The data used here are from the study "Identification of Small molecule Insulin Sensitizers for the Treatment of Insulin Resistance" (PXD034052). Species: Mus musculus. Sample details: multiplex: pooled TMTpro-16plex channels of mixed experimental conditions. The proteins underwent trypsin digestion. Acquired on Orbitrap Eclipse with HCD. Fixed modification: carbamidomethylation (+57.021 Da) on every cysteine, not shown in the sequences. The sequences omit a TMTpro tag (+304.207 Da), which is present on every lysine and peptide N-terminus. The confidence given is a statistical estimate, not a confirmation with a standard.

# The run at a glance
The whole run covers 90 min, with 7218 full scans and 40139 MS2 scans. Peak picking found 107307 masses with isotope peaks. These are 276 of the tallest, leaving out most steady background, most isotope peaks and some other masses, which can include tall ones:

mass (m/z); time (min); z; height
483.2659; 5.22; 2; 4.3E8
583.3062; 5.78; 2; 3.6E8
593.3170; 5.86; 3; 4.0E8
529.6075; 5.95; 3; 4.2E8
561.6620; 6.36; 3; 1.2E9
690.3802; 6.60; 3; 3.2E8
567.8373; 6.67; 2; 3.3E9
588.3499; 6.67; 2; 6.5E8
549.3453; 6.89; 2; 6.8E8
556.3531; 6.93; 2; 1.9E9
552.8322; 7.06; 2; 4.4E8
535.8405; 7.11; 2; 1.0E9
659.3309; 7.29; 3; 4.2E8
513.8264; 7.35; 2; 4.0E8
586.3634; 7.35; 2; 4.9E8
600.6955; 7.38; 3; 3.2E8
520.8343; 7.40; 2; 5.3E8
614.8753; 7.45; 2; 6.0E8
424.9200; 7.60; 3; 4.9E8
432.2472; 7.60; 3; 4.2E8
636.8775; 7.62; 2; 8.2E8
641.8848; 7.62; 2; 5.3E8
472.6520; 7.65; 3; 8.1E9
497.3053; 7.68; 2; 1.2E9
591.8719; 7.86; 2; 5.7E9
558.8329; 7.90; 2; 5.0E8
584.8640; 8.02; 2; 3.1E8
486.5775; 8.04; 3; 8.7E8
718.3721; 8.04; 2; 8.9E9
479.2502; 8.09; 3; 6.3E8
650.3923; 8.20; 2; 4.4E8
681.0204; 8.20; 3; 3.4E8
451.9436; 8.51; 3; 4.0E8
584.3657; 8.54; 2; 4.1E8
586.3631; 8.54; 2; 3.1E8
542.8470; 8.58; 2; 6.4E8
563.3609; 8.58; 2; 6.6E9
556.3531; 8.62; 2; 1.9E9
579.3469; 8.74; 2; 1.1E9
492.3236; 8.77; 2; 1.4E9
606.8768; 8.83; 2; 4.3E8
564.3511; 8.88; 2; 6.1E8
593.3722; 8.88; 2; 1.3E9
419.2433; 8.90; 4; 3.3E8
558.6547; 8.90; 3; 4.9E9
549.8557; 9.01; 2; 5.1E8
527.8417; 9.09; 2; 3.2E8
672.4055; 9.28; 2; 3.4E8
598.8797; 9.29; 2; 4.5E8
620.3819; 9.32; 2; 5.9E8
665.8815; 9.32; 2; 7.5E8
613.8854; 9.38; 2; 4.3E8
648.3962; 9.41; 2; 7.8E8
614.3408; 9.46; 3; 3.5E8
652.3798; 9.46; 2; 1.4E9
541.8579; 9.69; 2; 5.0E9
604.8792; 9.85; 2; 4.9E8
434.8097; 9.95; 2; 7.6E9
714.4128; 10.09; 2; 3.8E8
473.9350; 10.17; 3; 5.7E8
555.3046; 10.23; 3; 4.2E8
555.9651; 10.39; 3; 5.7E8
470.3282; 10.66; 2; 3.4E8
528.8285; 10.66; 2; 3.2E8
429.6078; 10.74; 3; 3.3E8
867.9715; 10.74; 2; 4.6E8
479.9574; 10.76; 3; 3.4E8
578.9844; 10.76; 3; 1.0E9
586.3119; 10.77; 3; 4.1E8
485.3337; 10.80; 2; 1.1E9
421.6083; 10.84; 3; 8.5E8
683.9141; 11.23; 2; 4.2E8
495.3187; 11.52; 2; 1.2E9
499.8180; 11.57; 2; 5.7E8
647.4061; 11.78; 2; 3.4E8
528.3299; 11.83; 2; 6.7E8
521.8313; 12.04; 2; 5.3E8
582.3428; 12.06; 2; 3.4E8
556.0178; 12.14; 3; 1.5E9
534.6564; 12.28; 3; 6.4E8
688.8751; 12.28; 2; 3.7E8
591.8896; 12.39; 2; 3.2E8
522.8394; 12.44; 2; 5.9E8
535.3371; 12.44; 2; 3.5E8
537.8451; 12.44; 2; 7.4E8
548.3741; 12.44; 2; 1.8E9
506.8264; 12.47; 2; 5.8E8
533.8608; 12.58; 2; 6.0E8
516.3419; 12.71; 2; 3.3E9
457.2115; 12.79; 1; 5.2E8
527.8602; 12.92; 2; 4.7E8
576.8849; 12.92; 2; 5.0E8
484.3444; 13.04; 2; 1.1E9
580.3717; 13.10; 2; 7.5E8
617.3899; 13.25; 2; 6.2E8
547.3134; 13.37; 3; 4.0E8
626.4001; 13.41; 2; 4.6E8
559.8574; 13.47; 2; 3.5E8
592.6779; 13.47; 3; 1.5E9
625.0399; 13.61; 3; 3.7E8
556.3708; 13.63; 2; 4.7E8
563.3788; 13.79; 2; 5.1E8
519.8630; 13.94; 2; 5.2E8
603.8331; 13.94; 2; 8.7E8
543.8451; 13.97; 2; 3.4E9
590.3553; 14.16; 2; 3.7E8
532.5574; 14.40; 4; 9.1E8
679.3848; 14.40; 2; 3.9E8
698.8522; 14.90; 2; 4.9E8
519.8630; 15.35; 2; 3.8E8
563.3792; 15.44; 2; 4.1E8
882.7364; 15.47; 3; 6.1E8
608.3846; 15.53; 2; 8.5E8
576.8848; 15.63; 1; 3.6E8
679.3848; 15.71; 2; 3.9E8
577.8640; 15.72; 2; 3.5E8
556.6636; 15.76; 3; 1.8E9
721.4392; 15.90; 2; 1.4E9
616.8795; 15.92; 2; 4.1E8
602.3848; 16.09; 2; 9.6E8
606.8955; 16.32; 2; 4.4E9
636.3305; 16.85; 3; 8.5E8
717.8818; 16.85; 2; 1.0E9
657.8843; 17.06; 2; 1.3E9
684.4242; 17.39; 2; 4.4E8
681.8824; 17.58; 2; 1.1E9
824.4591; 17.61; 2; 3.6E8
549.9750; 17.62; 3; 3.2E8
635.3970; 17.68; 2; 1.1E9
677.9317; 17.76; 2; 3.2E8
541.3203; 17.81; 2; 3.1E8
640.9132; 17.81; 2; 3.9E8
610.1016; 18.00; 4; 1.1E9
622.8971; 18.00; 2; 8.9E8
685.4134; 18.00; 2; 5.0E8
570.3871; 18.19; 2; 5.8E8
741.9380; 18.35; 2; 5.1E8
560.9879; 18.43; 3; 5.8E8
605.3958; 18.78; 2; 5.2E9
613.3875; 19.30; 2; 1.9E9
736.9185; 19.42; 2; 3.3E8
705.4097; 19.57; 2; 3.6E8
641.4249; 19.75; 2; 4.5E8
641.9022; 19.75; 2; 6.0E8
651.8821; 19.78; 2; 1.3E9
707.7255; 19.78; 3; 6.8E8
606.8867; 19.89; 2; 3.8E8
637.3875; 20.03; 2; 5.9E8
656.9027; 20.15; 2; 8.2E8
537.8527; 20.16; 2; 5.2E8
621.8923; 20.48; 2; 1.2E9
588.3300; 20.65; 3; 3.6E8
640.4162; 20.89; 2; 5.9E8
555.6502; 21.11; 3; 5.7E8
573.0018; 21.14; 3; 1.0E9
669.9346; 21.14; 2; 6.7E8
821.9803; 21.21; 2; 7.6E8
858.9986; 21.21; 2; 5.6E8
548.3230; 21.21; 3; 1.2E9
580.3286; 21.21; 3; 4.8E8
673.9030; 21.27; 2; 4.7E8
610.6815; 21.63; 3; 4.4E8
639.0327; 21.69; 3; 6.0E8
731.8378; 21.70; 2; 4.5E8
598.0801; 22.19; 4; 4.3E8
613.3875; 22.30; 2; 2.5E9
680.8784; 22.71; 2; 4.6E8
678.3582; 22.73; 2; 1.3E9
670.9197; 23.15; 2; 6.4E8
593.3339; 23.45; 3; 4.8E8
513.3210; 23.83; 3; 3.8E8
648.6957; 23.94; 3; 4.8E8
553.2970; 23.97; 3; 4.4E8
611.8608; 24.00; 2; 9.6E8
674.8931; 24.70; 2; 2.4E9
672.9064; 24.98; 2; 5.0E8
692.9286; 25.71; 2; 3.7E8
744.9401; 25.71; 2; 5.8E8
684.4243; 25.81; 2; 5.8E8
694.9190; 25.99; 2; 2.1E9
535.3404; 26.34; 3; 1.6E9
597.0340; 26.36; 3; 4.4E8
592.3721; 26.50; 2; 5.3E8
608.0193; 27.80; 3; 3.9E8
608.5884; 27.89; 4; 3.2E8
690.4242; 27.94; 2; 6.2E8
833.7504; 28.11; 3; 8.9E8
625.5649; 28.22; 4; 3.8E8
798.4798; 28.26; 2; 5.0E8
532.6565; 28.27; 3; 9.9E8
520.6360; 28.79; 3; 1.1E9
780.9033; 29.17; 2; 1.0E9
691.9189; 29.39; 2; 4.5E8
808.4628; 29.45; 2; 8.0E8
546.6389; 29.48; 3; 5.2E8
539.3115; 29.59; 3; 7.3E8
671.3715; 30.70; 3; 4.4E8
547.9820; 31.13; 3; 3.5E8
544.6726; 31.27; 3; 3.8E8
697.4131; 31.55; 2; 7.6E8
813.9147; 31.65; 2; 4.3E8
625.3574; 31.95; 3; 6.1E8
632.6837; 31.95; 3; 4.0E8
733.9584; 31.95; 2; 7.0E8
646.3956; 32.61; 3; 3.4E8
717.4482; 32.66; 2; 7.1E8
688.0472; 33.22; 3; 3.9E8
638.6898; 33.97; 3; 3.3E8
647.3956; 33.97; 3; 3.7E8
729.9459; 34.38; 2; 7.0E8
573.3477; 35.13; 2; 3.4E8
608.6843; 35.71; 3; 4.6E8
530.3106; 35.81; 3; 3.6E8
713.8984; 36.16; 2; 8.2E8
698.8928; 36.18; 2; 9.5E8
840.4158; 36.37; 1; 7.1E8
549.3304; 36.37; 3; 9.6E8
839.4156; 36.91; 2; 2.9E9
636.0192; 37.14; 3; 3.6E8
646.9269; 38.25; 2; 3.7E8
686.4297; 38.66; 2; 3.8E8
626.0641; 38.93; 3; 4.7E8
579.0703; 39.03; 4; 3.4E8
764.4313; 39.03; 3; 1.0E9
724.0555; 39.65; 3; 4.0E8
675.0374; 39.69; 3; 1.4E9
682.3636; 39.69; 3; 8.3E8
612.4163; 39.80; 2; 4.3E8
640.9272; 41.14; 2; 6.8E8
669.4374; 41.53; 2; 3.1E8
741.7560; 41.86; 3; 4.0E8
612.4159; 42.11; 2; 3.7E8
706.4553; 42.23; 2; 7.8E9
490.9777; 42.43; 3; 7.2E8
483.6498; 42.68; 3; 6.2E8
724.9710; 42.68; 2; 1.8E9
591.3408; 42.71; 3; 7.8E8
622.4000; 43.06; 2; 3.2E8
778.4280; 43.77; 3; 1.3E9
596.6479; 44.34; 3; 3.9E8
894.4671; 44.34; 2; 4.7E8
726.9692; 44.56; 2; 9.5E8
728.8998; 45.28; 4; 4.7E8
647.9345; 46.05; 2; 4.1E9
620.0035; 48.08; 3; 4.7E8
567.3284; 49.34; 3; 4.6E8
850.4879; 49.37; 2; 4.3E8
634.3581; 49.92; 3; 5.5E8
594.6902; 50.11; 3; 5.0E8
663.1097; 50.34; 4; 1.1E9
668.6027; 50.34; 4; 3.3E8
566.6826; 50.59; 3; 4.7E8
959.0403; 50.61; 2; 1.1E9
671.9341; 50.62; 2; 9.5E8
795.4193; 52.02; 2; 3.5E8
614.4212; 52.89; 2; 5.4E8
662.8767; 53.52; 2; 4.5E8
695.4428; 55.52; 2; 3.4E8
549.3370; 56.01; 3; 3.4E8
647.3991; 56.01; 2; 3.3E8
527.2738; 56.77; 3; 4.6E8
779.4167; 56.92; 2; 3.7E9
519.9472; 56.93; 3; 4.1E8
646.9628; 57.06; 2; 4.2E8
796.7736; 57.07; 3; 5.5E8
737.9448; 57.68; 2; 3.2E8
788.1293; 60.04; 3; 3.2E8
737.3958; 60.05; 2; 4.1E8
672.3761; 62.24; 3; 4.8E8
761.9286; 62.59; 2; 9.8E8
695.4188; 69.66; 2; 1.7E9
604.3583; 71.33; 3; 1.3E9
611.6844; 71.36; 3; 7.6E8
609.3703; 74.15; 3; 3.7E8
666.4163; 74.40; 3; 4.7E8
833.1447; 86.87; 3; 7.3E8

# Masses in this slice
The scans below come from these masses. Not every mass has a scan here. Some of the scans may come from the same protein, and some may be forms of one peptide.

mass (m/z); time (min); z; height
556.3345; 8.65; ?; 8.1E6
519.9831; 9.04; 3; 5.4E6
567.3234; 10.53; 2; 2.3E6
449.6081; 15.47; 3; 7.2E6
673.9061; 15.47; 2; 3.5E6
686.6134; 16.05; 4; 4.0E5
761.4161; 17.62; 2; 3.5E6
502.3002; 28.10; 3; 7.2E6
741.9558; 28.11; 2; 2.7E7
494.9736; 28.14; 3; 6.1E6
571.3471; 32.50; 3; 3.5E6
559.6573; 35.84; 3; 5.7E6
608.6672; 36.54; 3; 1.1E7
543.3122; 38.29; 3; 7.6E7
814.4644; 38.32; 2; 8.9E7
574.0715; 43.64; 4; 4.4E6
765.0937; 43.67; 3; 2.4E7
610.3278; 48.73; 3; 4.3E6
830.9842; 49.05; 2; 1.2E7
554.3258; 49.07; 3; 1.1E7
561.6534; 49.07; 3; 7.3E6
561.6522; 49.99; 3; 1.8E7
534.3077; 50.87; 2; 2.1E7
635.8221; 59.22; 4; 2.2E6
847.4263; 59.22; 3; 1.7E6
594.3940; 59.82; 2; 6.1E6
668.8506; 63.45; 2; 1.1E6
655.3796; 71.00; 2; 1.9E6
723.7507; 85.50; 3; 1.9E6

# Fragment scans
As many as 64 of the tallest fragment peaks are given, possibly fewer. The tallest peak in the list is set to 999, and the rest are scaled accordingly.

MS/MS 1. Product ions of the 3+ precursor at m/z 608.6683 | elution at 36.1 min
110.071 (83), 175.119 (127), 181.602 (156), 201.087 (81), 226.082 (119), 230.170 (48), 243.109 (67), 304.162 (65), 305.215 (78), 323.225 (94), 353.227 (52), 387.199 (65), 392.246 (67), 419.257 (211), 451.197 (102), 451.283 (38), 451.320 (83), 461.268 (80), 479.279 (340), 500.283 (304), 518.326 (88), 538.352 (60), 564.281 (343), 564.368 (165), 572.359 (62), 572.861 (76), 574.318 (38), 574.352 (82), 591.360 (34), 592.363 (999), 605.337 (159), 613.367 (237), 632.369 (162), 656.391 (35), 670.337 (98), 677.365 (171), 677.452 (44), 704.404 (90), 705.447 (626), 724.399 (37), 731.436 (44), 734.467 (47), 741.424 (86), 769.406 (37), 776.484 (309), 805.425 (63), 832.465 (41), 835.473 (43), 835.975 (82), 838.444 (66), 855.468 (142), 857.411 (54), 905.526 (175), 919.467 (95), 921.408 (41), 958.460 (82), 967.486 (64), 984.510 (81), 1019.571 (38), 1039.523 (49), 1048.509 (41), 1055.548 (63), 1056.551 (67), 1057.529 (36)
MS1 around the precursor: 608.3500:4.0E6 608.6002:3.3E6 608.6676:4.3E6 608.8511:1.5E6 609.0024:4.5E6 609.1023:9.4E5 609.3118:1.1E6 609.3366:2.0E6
Explained peaks:
175.119,y1
304.162,y2
451.197,y3
564.281,y4
677.365,y5
805.425,y6
919.467,y7
1048.509,y8
392.246,b1
479.279,b2
592.363,b3
705.447,b4
776.484,b5
905.526,b6
1019.571,b7
387.199,y3-CH4SO
500.283,y4-CH4SO
613.367,y5-CH4SO
741.424,y6-CH4SO
855.468,y7-CH4SO
984.510,y8-CH4SO
1055.548,y9-CH4SO
461.268,b2-H2O
574.352,b3-H2O
451.283,a2
564.368,a3
677.452,a4
201.087,internal AE
243.109,internal NQ
305.215,tag ion
1056.551,y9-CH4SO M+1
Possible sequences:
- SSLLAENQILM[Oxidation]ER, probability 99%

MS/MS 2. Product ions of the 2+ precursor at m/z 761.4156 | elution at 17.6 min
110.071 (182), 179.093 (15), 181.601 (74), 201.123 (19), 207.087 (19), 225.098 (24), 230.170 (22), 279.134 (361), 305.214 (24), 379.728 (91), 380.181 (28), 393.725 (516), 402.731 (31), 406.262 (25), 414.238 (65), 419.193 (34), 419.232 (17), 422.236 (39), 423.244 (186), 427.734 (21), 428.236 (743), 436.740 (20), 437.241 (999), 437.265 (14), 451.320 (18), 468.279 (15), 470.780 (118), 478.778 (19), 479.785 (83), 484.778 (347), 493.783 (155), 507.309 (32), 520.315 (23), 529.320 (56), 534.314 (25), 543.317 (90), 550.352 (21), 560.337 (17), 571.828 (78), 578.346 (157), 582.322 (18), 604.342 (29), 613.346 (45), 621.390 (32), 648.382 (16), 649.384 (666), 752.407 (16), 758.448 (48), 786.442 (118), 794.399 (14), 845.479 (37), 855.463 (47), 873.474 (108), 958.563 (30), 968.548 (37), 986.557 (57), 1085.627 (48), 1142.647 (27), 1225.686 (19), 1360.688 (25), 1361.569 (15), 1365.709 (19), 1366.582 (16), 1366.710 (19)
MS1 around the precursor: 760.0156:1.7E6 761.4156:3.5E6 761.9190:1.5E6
Explained peaks:
279.134,y2
380.181,y3
406.262,b1
507.309,b2
578.346,b3
649.384,b4
786.442,b5
873.474,b6
437.241,b6²⁺
986.557,b7
493.783,b7²⁺
1085.627,b8
543.317,b8²⁺
1142.647,b9
571.828,b9²⁺
419.193,y4-H2O
560.337,b3-H2O
855.463,b6-H2O
428.236,b6-H2O²⁺
968.548,b7-H2O
484.778,b7-H2O²⁺
534.314,b8-H2O²⁺
1225.686,b10-H2O
613.346,b10-H2O²⁺
550.352,a3
621.390,a4
758.448,a5
845.479,a6
958.563,a7
752.407,parent-H2O²⁺
201.123,internal SL
207.087,internal HS-H2O
225.098,internal HS
110.071,imm. H
305.214,tag ion
Possible sequences:
- TTAAHSLVGTPY, probability 99%

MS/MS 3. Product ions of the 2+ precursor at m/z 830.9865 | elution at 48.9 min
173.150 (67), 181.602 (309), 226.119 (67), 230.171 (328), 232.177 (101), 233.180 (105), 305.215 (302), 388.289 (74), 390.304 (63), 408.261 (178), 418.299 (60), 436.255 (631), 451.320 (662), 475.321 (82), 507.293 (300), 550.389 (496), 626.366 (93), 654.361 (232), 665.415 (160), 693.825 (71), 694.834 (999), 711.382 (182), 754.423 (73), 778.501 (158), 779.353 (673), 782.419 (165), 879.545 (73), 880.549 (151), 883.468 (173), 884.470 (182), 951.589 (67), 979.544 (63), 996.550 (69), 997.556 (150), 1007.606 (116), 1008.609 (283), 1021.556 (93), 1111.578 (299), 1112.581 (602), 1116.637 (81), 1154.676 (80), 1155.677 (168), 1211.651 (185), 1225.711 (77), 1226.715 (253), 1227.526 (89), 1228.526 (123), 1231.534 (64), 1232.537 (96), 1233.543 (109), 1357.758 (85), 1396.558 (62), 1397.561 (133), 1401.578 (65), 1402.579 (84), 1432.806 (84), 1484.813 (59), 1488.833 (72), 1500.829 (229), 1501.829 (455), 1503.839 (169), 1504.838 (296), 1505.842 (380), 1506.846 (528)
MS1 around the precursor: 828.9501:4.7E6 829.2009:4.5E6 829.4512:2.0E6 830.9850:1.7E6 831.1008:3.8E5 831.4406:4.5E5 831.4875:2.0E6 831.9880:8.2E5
Explained peaks:
451.320,y1
550.389,y2
665.415,y3
778.501,y4
879.545,y5
1007.606,y7
1154.676,y8
1225.711,y9
436.255,b1
507.293,b2
654.361,b3
711.382,b4
782.419,b5
883.468,b6
996.550,b7
1111.578,b8
408.261,a1
626.366,a3
754.423,a5
305.215,tag ion
884.470,b6 M+1
Possible sequences:
- MAFGATLDVK, probability 99%

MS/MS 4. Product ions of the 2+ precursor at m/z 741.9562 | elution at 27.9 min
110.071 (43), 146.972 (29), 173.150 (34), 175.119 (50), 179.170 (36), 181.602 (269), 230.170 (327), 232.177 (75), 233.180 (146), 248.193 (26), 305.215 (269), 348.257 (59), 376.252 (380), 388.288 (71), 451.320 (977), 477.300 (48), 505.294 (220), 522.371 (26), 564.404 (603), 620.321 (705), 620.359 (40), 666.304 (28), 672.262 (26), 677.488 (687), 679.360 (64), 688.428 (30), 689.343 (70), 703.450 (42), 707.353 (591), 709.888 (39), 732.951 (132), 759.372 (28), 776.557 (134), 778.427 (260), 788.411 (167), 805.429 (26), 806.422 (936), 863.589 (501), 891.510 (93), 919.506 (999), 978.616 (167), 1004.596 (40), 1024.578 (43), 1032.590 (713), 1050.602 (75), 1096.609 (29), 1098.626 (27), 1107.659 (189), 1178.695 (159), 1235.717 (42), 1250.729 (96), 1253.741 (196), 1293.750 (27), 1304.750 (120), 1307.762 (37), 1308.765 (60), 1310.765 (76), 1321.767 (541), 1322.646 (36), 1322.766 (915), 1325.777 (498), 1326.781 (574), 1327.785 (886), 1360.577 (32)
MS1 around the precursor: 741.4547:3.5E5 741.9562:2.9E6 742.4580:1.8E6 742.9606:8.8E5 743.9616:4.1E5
Explained peaks:
451.320,y1
564.404,y2
677.488,y3
776.557,y4
863.589,y5
978.616,y6
1107.659,y7
376.252,b1
505.294,b2
620.321,b3
707.353,b4
806.422,b5
919.506,b6
1032.590,b7
689.343,b4-H2O
788.411,b5-H2O
348.257,a1
477.300,a2
679.360,a4
778.427,a5
891.510,a6
1004.596,a7
732.951,parent-H2O²⁺
305.215,tag ion
Possible sequences:
- AEDSVLLK, probability 99%

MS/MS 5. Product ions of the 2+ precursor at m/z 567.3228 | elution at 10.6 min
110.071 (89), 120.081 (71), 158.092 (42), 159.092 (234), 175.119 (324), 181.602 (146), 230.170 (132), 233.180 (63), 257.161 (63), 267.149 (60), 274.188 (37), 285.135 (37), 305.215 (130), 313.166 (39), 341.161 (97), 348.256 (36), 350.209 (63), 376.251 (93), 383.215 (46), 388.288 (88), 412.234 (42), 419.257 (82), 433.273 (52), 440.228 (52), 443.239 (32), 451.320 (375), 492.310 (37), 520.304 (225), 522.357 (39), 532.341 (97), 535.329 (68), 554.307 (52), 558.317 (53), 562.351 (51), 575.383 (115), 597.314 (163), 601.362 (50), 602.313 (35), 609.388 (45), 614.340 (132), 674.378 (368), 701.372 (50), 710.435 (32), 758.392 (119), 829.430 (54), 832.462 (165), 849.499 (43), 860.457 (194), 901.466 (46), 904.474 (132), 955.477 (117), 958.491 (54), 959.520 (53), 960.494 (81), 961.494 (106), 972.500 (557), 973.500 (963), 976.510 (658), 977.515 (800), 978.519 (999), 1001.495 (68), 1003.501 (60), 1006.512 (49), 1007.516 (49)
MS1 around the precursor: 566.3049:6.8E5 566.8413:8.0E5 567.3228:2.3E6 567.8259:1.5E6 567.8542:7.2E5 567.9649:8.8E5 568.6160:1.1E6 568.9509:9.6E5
Explained peaks:
175.119,y1
274.188,y2
614.340,y5
701.372,y6
758.392,y7
376.251,b1
433.273,b2
520.304,b3
674.378,b5
860.457,b6
959.520,b7
158.092,y1-NH3
257.161,y2-NH3
443.239,y3-NH3
597.314,y5-NH3
348.256,a1
492.310,a3
832.462,a6
558.317,parent-H2O²⁺
341.161,internal PGW
440.228,internal PGWV
159.092,imm. W
305.215,tag ion
Possible sequences:
- AGSPGWVR, probability 99%

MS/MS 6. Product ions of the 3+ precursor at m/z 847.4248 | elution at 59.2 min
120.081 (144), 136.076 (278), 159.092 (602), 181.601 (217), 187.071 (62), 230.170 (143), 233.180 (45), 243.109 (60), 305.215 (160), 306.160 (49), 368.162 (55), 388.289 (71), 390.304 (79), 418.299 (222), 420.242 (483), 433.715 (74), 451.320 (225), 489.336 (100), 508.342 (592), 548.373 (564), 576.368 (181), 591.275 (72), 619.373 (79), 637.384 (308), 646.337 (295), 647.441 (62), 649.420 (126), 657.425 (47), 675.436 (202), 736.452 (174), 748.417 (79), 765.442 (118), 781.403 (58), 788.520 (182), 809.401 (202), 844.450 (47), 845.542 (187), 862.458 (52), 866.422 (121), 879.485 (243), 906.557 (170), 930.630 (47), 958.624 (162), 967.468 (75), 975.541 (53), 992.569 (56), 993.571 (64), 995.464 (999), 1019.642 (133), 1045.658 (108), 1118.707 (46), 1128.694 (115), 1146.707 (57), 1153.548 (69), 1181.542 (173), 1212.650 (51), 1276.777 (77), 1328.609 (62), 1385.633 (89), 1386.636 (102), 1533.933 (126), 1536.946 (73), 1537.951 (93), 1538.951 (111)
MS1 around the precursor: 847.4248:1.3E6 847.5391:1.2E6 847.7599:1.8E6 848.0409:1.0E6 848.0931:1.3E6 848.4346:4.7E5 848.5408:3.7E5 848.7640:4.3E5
Explained peaks:
451.320,y1
508.342,y2
637.384,y3
765.442,y4
879.485,y5
992.569,y6
1212.650,y8
420.242,b1
646.337,b3
809.401,b4
866.422,b5
995.464,b6
1181.542,b7
1328.609,b8
1385.633,b9
619.373,y3-H2O
748.417,y4-NH3
862.458,y5-NH3
975.541,y6-NH3
781.403,a4
967.468,a6
1153.548,a7
187.071,internal GE
243.109,internal NQ
368.162,internal FGY
120.081,imm. F
136.076,imm. Y
159.092,imm. W
305.215,tag ion
993.571,y6 M+1
1386.636,b9 M+1
Possible sequences:
- DPEYGEWFGYLNQEGK, probability 99%
Likely also present: IASVLGISTPK [z=2] - b2 489.336, y2 548.373, b3 576.368, y3 649.420, b4 675.436, y4 736.452, b5 788.520, b6 845.542, y6 906.557, b7 958.624, y7 1019.642, b8 1045.658, y8 1118.707, b9 1146.707, y10 1276.777

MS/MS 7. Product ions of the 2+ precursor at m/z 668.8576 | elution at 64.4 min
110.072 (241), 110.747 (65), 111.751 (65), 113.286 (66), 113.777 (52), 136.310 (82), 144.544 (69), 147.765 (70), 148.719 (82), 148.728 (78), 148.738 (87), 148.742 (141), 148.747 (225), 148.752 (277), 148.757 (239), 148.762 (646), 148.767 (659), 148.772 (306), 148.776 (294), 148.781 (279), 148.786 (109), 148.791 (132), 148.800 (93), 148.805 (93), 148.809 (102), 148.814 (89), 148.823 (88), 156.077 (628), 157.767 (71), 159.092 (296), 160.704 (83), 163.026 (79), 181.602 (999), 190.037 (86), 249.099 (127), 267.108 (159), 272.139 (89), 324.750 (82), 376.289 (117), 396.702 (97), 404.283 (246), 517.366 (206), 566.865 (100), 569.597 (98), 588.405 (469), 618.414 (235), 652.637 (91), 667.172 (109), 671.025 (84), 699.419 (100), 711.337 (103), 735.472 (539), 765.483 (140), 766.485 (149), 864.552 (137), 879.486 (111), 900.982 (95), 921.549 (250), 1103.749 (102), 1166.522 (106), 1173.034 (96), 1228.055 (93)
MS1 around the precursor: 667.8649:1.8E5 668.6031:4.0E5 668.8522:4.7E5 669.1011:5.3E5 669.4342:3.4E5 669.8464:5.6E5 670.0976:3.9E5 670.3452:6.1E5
Explained peaks:
156.077,y1
404.283,b1
517.366,b2
588.405,b3
735.472,b4
921.549,b5
267.108,y2-H2O
376.289,a1
110.072,imm. H
159.092,imm. W
Possible sequences:
- VIAFWMEH, probability 99%

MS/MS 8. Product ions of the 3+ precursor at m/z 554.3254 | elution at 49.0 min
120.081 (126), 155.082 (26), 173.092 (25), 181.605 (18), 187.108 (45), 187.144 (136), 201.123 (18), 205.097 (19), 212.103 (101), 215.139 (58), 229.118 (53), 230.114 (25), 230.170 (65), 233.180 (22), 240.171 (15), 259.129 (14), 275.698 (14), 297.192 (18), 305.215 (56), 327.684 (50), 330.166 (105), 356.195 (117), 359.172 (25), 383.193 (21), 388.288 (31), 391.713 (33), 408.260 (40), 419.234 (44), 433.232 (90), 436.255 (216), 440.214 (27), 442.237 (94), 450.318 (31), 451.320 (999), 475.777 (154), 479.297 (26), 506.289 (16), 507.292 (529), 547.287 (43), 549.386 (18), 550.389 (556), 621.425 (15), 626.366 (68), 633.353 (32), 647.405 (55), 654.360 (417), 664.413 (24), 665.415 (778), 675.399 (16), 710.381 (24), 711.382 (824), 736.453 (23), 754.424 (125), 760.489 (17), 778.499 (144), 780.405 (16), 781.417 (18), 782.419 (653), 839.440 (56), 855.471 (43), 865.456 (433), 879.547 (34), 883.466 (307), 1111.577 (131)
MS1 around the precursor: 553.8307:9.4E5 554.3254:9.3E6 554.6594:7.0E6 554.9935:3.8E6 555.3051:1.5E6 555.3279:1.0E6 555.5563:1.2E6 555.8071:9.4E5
The same neutral mass as scan 3, in a different charge state and at about the same time. The peaks in common include that scan's b5, b6, b8, y1, y2, y3, y4 and y5.
Explained peaks:
451.320,y1
550.389,y2
275.698,y2²⁺
665.415,y3
778.499,y4
879.547,y5
436.255,b1
507.292,b2
654.360,b3
711.382,b4
782.419,b5
883.466,b6
1111.577,b8
647.405,y3-H2O
760.489,y4-H2O
865.456,b6-H2O
408.260,a1
479.297,a2
626.366,a3
754.424,a5
855.471,a6
155.082,internal AT-H2O
173.092,internal AT
187.144,internal TL-CO
201.123,internal LD-CO
205.097,internal FG
212.103,internal GAT-H2O
215.139,internal TL
229.118,internal LD
230.114,internal GAT
330.166,internal TLD
120.081,imm. F
305.215,tag ion
Possible sequences:
- MAFGATLDVK, probability 99%

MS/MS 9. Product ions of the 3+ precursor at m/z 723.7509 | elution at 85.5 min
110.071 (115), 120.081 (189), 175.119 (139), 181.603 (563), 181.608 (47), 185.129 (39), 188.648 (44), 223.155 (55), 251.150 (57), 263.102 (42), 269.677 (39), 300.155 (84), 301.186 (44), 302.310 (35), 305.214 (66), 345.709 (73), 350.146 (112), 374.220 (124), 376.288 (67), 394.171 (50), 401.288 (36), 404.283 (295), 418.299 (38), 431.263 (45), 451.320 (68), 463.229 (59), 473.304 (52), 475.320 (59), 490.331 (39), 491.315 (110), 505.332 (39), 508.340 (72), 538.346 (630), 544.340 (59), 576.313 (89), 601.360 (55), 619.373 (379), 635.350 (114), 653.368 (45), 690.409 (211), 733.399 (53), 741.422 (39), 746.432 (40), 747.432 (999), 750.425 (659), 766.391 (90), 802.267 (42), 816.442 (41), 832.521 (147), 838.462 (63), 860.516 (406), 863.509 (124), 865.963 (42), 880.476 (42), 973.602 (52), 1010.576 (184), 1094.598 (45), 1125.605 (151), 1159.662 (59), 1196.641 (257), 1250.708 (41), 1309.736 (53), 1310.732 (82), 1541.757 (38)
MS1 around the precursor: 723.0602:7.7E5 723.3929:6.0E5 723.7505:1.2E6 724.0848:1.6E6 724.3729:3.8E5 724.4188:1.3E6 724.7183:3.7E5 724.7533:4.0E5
Explained peaks:
175.119,y1
401.288,y3
538.346,y4
269.677,y4²⁺
653.368,y5
750.425,y6
863.509,y7
1010.576,y8
1125.605,y9
1196.641,y10
1309.736,y11
404.283,b1
491.315,b2
619.373,b3
690.409,b4
747.432,b5
860.516,b6
973.602,b7
1159.662,b9
733.399,y6-NH3
473.304,b2-H2O
601.360,b3-H2O
376.288,a1
832.521,a6
185.129,internal LA
223.155,internal HL-CO
251.150,internal HL
263.102,internal DF
300.155,internal LAD
350.146,internal PDH
463.229,internal IPDH
576.313,internal PDHLL
110.071,imm. H
120.081,imm. F
305.214,tag ion
1310.732,y11 M+1
Possible sequences:
- VSQAGLLADFIPDHLLR, probability 99%

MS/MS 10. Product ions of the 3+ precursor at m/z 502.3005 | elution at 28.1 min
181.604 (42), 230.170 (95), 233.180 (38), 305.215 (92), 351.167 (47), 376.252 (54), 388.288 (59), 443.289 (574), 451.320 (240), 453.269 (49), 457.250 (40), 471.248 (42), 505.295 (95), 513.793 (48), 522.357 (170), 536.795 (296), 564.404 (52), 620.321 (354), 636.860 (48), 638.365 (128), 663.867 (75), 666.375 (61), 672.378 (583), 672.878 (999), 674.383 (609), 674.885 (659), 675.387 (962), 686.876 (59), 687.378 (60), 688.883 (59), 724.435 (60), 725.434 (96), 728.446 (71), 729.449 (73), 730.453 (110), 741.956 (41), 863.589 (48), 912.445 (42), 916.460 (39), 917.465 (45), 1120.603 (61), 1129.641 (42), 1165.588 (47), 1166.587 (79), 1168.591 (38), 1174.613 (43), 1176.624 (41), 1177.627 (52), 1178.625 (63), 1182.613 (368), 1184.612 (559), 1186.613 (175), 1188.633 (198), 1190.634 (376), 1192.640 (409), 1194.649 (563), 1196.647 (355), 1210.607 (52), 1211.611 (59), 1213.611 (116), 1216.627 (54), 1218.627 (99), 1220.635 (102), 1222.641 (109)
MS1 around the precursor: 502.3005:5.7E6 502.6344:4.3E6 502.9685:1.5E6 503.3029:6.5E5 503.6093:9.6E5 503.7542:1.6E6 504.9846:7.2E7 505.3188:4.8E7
Explained peaks:
451.320,y1
564.404,y2
863.589,y5
1129.641,y7
376.252,b1
505.295,b2
305.215,tag ion
Possible sequences:
- AEDSVLLK plus a sodium ion in place of a proton (+21.982 Da), site not determined, probability 40%
- something else, probability 60%

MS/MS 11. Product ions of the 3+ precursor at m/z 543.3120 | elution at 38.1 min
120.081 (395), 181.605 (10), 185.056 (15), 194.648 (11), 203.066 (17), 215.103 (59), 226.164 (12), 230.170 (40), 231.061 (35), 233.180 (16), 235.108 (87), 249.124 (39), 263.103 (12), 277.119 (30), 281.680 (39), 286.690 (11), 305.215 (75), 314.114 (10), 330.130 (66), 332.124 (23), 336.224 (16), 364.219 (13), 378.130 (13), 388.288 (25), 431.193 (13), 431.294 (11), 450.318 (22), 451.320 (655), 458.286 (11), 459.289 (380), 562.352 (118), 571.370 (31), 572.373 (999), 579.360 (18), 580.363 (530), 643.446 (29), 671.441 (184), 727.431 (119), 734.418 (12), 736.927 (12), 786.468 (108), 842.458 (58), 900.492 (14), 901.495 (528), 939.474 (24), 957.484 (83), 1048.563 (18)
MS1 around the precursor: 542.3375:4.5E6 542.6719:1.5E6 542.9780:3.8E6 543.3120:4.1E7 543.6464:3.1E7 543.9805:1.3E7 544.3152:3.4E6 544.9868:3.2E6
Explained peaks:
451.320,y1
226.164,y1²⁺
580.363,y2
727.431,y3
364.219,y3²⁺
842.458,y4
957.484,y5
459.289,b2
572.373,b3
671.441,b4
786.468,b5
901.495,b6
1048.563,b7
562.352,y2-H2O
281.680,y2-H2O²⁺
939.474,y5-H2O
431.294,a2
643.446,a4
203.066,internal DD-CO
215.103,internal VD
231.061,internal DD
235.108,internal DF-CO
249.124,internal FE-CO
263.103,internal DF
277.119,internal FE
330.130,internal VDD
378.130,internal DDF
120.081,imm. F
305.215,tag ion
Possible sequences:
- PGLVDDFEK, probability 99%

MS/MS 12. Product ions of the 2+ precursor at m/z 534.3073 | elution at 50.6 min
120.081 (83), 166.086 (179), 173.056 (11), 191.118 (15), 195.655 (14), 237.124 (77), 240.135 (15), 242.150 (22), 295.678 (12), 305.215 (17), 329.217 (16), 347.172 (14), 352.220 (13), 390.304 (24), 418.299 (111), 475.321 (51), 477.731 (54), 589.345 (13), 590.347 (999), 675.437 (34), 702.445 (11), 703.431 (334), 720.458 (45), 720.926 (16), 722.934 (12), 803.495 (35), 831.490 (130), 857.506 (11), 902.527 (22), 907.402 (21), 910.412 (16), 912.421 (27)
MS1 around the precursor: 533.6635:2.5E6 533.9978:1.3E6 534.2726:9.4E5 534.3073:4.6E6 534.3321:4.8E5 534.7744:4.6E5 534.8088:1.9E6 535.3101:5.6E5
Explained peaks:
166.086,y1
237.124,y2
418.299,b1
475.321,b2
590.347,b3
703.431,b4
831.490,b5
902.527,b6
347.172,y3-H2O
390.304,a1
675.437,a4
803.495,a5
173.056,internal GD
242.150,internal LQ
120.081,imm. F
305.215,tag ion
Possible sequences:
- IGDLQAF, probability 99%

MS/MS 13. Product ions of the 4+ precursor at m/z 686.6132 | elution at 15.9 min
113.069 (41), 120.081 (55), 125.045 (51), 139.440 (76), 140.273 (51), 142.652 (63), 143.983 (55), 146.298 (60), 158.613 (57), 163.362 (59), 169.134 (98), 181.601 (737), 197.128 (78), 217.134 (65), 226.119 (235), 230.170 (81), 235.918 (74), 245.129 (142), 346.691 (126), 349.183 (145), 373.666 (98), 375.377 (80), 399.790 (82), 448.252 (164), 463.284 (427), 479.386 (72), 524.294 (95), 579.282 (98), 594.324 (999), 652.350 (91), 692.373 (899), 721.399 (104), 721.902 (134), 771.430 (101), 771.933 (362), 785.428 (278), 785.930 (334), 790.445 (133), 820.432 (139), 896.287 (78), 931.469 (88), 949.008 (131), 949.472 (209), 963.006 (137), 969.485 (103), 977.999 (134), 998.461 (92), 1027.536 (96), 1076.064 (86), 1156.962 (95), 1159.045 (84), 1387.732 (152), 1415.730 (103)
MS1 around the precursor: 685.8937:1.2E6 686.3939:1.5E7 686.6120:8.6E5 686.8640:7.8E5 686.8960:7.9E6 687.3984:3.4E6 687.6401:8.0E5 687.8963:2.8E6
Explained peaks:
349.183,y3
448.252,y4
692.373,y6
346.691,y6²⁺
820.432,y7
949.472,y8
463.284,b2
594.324,b3
790.445,b5
721.399,b11²⁺
785.428,b12²⁺
931.469,y8-H2O
579.282,y10-NH3²⁺
169.134,internal PV-CO
197.128,internal PV
217.134,internal PF-CO
226.119,internal QP
245.129,internal PF
120.081,imm. F
721.902,b11²⁺ M+1
785.930,b12²⁺ M+1
Possible sequences:
- SAMPVQQARPAQPQEQPFVSSR, probability 90%

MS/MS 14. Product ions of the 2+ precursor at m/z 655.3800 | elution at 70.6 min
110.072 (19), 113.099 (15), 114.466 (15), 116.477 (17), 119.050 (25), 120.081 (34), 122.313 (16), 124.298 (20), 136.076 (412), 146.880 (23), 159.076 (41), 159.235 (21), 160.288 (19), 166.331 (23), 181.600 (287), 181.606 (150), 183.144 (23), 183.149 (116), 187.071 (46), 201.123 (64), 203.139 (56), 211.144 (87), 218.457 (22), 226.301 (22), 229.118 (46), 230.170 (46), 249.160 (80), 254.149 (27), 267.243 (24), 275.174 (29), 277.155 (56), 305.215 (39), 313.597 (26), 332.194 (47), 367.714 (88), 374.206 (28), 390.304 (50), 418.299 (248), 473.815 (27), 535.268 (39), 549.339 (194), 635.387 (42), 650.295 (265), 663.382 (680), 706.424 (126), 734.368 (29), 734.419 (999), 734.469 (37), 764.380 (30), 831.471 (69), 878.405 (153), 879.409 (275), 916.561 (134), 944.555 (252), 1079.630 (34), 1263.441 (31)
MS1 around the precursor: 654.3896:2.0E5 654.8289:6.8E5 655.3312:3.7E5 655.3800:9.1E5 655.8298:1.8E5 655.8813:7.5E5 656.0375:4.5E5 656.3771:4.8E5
Explained peaks:
203.139,y2
418.299,b1
549.339,b2
663.382,b3
734.419,b4
831.471,b5
944.555,b6
390.304,a1
635.387,a3
706.424,a4
916.561,a6
183.149,internal PL-CO
211.144,internal PL
249.160,internal LY-CO
277.155,internal LY
374.206,internal PLY
136.076,imm. Y
305.215,tag ion
Possible sequences:
- LMNAPLYLA, probability 99%

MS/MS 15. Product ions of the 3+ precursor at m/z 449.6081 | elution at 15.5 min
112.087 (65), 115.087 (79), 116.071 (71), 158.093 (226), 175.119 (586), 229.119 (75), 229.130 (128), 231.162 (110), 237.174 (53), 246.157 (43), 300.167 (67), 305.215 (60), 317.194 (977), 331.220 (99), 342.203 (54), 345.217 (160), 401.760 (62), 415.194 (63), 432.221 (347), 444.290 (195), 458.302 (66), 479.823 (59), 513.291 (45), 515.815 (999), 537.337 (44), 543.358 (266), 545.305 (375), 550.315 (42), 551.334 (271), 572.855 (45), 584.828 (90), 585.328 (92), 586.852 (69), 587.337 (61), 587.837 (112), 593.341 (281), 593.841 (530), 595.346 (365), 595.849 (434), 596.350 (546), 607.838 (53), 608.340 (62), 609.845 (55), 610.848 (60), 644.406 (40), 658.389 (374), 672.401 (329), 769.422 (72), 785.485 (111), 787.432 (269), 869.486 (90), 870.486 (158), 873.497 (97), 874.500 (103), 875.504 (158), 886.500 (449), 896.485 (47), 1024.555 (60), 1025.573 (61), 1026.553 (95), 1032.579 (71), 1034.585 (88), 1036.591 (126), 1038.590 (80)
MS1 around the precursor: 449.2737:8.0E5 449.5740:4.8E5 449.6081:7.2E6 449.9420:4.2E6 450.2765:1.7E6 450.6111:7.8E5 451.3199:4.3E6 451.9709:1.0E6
Explained peaks:
175.119,y1
246.157,y2
317.194,y3
432.221,y4
545.305,y5
658.389,y6
787.432,y7
886.500,y8
231.162,b1²⁺
345.217,b3²⁺
401.760,b4²⁺
458.302,b5²⁺
515.815,b6²⁺
551.334,b7²⁺
586.852,b8²⁺
158.093,y1-NH3
229.130,y2-NH3
300.167,y3-NH3
415.194,y4-NH3
769.422,y7-H2O
543.358,b2-NH3
672.401,b3-NH3
785.485,b4-NH3
229.119,internal VE
342.203,internal VEL
112.087,imm. R-NH3
305.215,tag ion
Possible sequences:
- RVELLDAAR, probability 99%

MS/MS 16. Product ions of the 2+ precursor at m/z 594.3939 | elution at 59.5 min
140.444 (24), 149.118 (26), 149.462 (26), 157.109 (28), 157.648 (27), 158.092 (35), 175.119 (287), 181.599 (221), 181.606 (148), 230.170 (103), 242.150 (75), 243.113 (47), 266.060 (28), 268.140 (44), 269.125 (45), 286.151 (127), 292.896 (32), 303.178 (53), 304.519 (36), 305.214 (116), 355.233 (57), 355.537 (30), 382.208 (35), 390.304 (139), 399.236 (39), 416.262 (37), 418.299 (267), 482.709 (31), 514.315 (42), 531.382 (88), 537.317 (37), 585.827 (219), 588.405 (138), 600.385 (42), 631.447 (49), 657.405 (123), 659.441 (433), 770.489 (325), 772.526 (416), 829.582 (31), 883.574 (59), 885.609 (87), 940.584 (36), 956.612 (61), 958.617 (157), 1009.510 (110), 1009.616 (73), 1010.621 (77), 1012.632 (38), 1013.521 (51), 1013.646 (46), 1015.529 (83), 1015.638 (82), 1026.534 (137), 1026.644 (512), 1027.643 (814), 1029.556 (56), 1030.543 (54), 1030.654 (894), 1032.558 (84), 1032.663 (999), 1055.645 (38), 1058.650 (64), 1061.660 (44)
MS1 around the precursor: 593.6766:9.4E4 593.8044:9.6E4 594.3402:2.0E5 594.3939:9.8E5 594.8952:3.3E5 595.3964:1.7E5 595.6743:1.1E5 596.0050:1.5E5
Explained peaks:
175.119,y1
303.178,y2
416.262,y3
600.385,y5
657.405,y6
770.489,y7
418.299,b1
531.382,b2
588.405,b3
659.441,b4
772.526,b5
885.609,b6
157.109,y1-H2O
158.092,y1-NH3
286.151,y2-NH3
399.236,y3-NH3
390.304,a1
631.447,a4
242.150,internal LGA
355.233,internal LLQ
305.214,tag ion
Possible sequences:
- ILGALLQR, probability 99%

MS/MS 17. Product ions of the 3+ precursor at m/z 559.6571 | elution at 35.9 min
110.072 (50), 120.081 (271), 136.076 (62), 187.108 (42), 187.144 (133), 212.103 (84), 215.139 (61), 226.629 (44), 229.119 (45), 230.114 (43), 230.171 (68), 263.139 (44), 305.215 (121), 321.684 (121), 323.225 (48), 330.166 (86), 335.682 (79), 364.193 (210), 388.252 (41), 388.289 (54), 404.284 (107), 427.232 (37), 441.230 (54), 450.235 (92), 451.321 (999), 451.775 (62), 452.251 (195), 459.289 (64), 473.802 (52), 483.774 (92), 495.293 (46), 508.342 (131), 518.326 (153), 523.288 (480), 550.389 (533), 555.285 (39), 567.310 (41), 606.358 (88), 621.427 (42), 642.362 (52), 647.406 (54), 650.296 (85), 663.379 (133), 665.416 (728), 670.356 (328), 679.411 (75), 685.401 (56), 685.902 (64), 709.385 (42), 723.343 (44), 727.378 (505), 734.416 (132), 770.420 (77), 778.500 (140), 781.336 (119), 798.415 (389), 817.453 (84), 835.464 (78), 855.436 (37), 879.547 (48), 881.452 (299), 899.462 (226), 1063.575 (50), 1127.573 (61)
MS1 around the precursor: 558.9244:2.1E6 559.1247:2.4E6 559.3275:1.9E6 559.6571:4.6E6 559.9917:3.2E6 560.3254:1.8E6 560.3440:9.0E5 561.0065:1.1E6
Against scan 3, the neutral mass is about 15.99 Da heavier. The peaks in common include that scan's y1, y2, y3, y4 and y5. Shifted by that mass: that scan's b1 to 452.251, b2 to 523.288, b3 to 670.356, b4 to 727.378, b5 to 798.415.
Explained peaks:
451.321,y1
550.389,y2
665.416,y3
778.500,y4
879.547,y5
452.251,b1
523.288,b2
670.356,b3
727.378,b4
798.415,b5
899.462,b6
1127.573,b8
647.406,y3-H2O
459.289,b2-CH4SO
606.358,b3-CH4SO
663.379,b4-CH4SO
734.416,b5-CH4SO
835.464,b6-CH4SO
881.452,b6-H2O
1063.575,b8-CH4SO
495.293,a2
642.362,a3
770.420,a5
187.144,internal TL-CO
212.103,internal GAT-H2O
215.139,internal TL
229.119,internal LD
230.114,internal GAT
330.166,internal TLD
120.081,imm. F
305.215,tag ion
Possible sequences:
- M[Oxidation]AFGATLDVK, probability 99%

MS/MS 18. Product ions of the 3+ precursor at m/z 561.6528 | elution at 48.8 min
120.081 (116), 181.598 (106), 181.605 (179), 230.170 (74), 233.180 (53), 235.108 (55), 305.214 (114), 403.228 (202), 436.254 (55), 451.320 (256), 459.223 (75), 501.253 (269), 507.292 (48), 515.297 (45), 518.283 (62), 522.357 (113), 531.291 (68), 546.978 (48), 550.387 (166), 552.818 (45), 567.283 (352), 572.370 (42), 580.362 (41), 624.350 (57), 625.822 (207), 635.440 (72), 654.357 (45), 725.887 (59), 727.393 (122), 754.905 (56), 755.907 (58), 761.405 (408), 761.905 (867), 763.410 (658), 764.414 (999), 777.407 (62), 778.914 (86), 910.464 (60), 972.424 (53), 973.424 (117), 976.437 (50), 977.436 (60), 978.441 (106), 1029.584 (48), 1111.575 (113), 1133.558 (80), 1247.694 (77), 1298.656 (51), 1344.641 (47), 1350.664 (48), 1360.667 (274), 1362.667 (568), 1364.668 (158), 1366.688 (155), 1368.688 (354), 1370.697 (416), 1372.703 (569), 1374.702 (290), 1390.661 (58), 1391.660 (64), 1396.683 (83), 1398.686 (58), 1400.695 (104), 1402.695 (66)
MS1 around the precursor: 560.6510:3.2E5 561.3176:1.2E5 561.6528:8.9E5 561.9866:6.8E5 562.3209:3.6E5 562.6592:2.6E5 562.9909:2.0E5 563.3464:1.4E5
Relative to scan 3, the neutral mass is about 21.98 Da heavier. Recurring here: scan 3's b1, b2, b3, y1 and y2. Moved by the same mass: that scan's b8 to 1133.558, y7 to 1029.584, y9 to 1247.694.
Explained peaks:
451.320,y1
550.387,y2
1029.584,y7
515.297,y7²⁺
1247.694,y9
624.350,y9²⁺
436.254,b1
507.292,b2
654.357,b3
1133.558,b8
764.414,b5-H2O
120.081,imm. F
305.214,tag ion
Possible sequences:
- MAFGATLDVK plus a sodium ion in place of a proton (+21.982 Da), site not determined, probability 90%

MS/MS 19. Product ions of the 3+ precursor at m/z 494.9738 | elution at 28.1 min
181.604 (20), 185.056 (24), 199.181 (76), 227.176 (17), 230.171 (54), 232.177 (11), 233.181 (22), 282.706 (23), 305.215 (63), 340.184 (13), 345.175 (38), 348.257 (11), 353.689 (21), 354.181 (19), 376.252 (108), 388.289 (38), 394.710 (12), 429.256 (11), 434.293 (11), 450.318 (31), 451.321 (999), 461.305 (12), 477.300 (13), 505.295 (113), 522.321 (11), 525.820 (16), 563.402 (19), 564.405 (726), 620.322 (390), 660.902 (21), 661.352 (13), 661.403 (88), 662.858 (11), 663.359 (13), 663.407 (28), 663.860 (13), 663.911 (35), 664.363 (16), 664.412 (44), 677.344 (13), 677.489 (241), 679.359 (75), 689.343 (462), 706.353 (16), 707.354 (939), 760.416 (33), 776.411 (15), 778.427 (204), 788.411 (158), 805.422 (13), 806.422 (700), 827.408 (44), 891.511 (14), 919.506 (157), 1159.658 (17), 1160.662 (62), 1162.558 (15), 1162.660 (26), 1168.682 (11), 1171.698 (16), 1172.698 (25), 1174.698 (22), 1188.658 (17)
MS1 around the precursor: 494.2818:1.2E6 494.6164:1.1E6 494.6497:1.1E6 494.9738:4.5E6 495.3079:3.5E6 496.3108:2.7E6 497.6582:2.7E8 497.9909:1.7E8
Same neutral mass as scan 4, at another charge and at about the same time. Shared peaks include scan 4's b2, b3, b4, b5, b6, y1, y2 and y3.
Explained peaks:
451.321,y1
564.405,y2
282.706,y2²⁺
677.489,y3
376.252,b1
505.295,b2
620.322,b3
707.354,b4
806.422,b5
919.506,b6
434.293,y1-NH3
689.343,b4-H2O
788.411,b5-H2O
348.257,a1
477.300,a2
679.359,a4
778.427,a5
891.511,a6
199.181,internal LL-CO
227.176,internal LL
305.215,tag ion
Possible sequences:
- AEDSVLLK, probability 99%

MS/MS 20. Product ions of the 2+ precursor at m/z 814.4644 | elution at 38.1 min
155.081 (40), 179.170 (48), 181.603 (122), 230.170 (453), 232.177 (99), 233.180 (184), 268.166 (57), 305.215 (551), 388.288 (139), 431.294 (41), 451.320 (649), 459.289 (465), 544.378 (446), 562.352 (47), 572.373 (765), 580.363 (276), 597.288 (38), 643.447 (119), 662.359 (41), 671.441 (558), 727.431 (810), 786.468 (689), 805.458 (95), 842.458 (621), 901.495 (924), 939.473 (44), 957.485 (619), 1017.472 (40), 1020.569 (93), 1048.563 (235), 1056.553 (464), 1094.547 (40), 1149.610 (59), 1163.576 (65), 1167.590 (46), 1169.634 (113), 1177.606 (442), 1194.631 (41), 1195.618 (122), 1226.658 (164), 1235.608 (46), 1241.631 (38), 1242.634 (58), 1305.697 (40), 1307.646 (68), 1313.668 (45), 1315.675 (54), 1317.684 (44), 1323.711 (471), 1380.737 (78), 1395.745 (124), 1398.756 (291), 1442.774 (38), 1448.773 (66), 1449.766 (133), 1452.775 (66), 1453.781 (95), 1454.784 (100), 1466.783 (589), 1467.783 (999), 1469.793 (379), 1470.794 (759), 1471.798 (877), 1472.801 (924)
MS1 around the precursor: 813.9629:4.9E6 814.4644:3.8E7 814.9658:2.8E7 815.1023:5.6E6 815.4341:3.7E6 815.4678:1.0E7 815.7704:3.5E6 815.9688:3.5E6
The same neutral mass as scan 11, in a different charge state and at about the same time. Shared peaks include scan 11's b5, b6, b7, y1, y2, y3, y4 and y5.
Explained peaks:
451.320,y1
580.363,y2
727.431,y3
842.458,y4
957.485,y5
1056.553,y6
1169.634,y7
1226.658,y8
459.289,b2
572.373,b3
671.441,b4
786.468,b5
901.495,b6
1048.563,b7
1177.606,b8
562.352,y2-H2O
939.473,y5-H2O
431.294,a2
544.378,a3
643.447,a4
1020.569,a7
1149.610,a8
805.458,parent-H2O²⁺
305.215,tag ion
Possible sequences:
- PGLVDDFEK, probability 99%

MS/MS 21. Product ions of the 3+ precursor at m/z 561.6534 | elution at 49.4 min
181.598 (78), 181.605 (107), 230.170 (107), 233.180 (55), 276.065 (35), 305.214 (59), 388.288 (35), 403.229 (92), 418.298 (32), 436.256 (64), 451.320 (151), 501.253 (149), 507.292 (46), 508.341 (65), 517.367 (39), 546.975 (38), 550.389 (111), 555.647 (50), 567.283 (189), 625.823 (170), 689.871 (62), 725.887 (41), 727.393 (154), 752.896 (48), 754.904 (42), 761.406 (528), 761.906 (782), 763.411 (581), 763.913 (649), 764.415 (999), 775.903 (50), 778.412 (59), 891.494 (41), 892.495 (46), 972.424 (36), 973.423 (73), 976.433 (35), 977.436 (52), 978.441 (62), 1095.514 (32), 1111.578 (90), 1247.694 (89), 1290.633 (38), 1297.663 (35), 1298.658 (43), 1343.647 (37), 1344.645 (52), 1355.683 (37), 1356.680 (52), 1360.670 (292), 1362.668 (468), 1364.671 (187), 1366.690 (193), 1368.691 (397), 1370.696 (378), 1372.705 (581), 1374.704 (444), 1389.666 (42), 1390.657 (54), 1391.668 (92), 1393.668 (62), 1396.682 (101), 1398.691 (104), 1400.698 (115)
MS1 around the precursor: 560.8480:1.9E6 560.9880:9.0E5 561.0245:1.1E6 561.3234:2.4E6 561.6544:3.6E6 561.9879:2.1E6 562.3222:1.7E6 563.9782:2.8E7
Explained peaks: none made
Possible sequences: no confident match

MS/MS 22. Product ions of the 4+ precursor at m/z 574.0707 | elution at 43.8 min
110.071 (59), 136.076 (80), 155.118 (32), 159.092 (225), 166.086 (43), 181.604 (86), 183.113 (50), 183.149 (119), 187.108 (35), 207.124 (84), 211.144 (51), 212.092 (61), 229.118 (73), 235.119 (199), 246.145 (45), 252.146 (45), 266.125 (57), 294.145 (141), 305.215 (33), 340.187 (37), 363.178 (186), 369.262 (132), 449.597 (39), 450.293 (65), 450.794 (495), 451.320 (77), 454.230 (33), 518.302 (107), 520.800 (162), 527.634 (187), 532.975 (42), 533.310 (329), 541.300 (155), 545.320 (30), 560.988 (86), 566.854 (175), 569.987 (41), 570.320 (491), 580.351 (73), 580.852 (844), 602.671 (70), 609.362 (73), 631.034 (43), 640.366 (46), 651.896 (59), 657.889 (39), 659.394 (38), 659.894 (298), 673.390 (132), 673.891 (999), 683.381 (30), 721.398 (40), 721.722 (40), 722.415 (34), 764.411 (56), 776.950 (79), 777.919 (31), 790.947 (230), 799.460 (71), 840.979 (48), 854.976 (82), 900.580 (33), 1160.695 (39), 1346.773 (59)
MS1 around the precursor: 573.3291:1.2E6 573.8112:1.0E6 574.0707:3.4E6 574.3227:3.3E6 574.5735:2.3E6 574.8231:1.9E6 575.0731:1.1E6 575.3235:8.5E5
Explained peaks:
246.145,y2
369.262,b1²⁺
900.580,b2
450.794,b2²⁺
1160.695,b4
580.852,b4²⁺
1346.773,b5
673.891,b5²⁺
722.415,b6²⁺
790.947,b7²⁺
527.634,b7³⁺
854.976,b8²⁺
570.320,b8³⁺
602.671,b9³⁺
640.366,b10³⁺
683.381,b11³⁺
721.398,b12³⁺
229.118,y2-NH3
183.149,internal PI-CO
207.124,internal PH-CO
211.144,internal PI
235.119,internal PH
266.125,internal HQ
340.187,internal PIE
363.178,internal PHQ
454.230,internal PIEN
110.071,imm. H
136.076,imm. Y
159.092,imm. W
305.215,tag ion
Possible sequences:
- KYPYWPHQPIENL, probability 99%

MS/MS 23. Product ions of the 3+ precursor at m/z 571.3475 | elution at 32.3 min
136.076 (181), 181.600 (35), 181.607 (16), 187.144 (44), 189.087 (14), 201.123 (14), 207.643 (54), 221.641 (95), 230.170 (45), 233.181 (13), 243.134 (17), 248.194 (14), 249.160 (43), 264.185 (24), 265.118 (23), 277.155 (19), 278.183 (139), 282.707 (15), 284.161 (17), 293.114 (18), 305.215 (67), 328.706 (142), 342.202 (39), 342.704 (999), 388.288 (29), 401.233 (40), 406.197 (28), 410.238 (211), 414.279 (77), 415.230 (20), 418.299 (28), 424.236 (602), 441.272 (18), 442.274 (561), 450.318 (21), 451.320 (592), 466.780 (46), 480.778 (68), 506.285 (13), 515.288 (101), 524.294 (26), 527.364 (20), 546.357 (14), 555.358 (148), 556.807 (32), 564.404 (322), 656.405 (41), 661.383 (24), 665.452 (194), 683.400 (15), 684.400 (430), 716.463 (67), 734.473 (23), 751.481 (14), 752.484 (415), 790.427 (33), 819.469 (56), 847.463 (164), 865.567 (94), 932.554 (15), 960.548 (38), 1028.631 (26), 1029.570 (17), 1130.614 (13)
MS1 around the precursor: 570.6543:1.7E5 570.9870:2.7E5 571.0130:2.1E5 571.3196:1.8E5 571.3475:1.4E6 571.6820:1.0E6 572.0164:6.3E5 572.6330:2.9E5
Explained peaks:
451.320,y1
564.404,y2
282.707,y2²⁺
665.452,y3
752.484,y4
865.567,y5
1028.631,y6
442.274,b1
221.641,b1²⁺
555.358,b2
278.183,b2²⁺
684.400,b3
342.704,b3²⁺
847.463,b4
424.236,b4²⁺
960.548,b5
480.778,b5²⁺
524.294,b6²⁺
734.473,y4-H2O
415.230,b4-H2O²⁺
1029.570,b6-H2O
515.288,b6-H2O²⁺
1130.614,b7-H2O
414.279,a1
527.364,a2
656.405,a3
819.469,a4
932.554,a5
189.087,internal ST
201.123,internal LS
243.134,internal LE
249.160,internal YL-CO
265.118,internal EY-CO
277.155,internal YL
293.114,internal EY
406.197,internal LEY
136.076,imm. Y
305.215,tag ion
Possible sequences:
- HLEYLSTLK, probability 99%

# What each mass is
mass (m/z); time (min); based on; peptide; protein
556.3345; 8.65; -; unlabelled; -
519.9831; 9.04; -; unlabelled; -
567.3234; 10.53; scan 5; AGSPGWVR; Slc3a2
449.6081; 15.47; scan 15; RVELLDAAR; Renbp
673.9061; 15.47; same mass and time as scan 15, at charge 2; RVELLDAAR; Renbp
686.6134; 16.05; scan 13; SAMPVQQARPAQPQEQPFVSSR; Sec23b
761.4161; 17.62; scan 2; TTAAHSLVGTPY; Nek7 (or a close relative)
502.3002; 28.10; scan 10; AEDSVLLK plus a sodium ion in place of a proton (+21.982 Da), site not determined (only a guess); Hook3, if the peptide is right
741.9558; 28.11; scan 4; AEDSVLLK; Hook3
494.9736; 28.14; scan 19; AEDSVLLK; Hook3
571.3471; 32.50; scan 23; HLEYLSTLK; Slc3a2
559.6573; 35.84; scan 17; M[Oxidation]AFGATLDVK; Sec23b
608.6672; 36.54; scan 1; SSLLAENQILM[Oxidation]ER; Hook3
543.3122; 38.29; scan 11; PGLVDDFEK; Atp5pd
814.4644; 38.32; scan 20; PGLVDDFEK; Atp5pd
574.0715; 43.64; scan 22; KYPYWPHQPIENL; Atp5pd
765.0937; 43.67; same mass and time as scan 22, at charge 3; KYPYWPHQPIENL; Atp5pd
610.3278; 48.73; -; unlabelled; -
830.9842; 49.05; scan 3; MAFGATLDVK; Sec23b
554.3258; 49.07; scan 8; MAFGATLDVK; Sec23b
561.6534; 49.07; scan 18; MAFGATLDVK with a sodium ion in place of a proton (+21.982 Da) (unlocalised); Sec23b
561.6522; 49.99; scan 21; unlabelled; -
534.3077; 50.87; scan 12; IGDLQAF; Slc3a2 (or a close relative)
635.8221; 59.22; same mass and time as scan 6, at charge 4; DPEYGEWFGYLNQEGK; Renbp
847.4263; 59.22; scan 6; DPEYGEWFGYLNQEGK; Renbp
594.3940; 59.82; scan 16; ILGALLQR; Renbp
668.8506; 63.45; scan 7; VIAFWMEH; Renbp
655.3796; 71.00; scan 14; LMNAPLYLA; Slc3a2
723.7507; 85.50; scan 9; VSQAGLLADFIPDHLLR; Slc3a2

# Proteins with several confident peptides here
- Scans 1, 4 and 19: 2 peptides of Protein Hook homolog 3 (Hook3, Q8BUK6). These scans cover residues 214-226 and 538-545 of its 718 residues. Scan 10 may belong here too.
- Scans 3, 8, 13, 17 and 18: 2 peptides of Protein transport protein Sec23B (Sec23b, Q9D662). These scans cover residues 209-230 and 402-411 of its 767 residues.
- Scans 5, 9, 12, 14 and 23: 5 peptides of Amino acid transporter heavy chain SLC3A2 (Slc3a2, P10852). These scans cover residues 66-73, 120-126, 140-148, 247-255 and 329-345 of its 526 residues. 1 of the peptides could also come from a close relative.
- Scans 6, 7, 15 and 16: 4 peptides of N-acylglucosamine 2-epimerase (Renbp, P82343). These scans cover residues 22-29, 77-85, 352-367 and 393-400 of its 419 residues.
- Scans 11, 20 and 22: 2 peptides of ATP synthase peripheral stalk subunit d, mitochondrial (Atp5pd, Q9DCX2). These scans cover residues 64-72 and 149-161 of its 161 residues.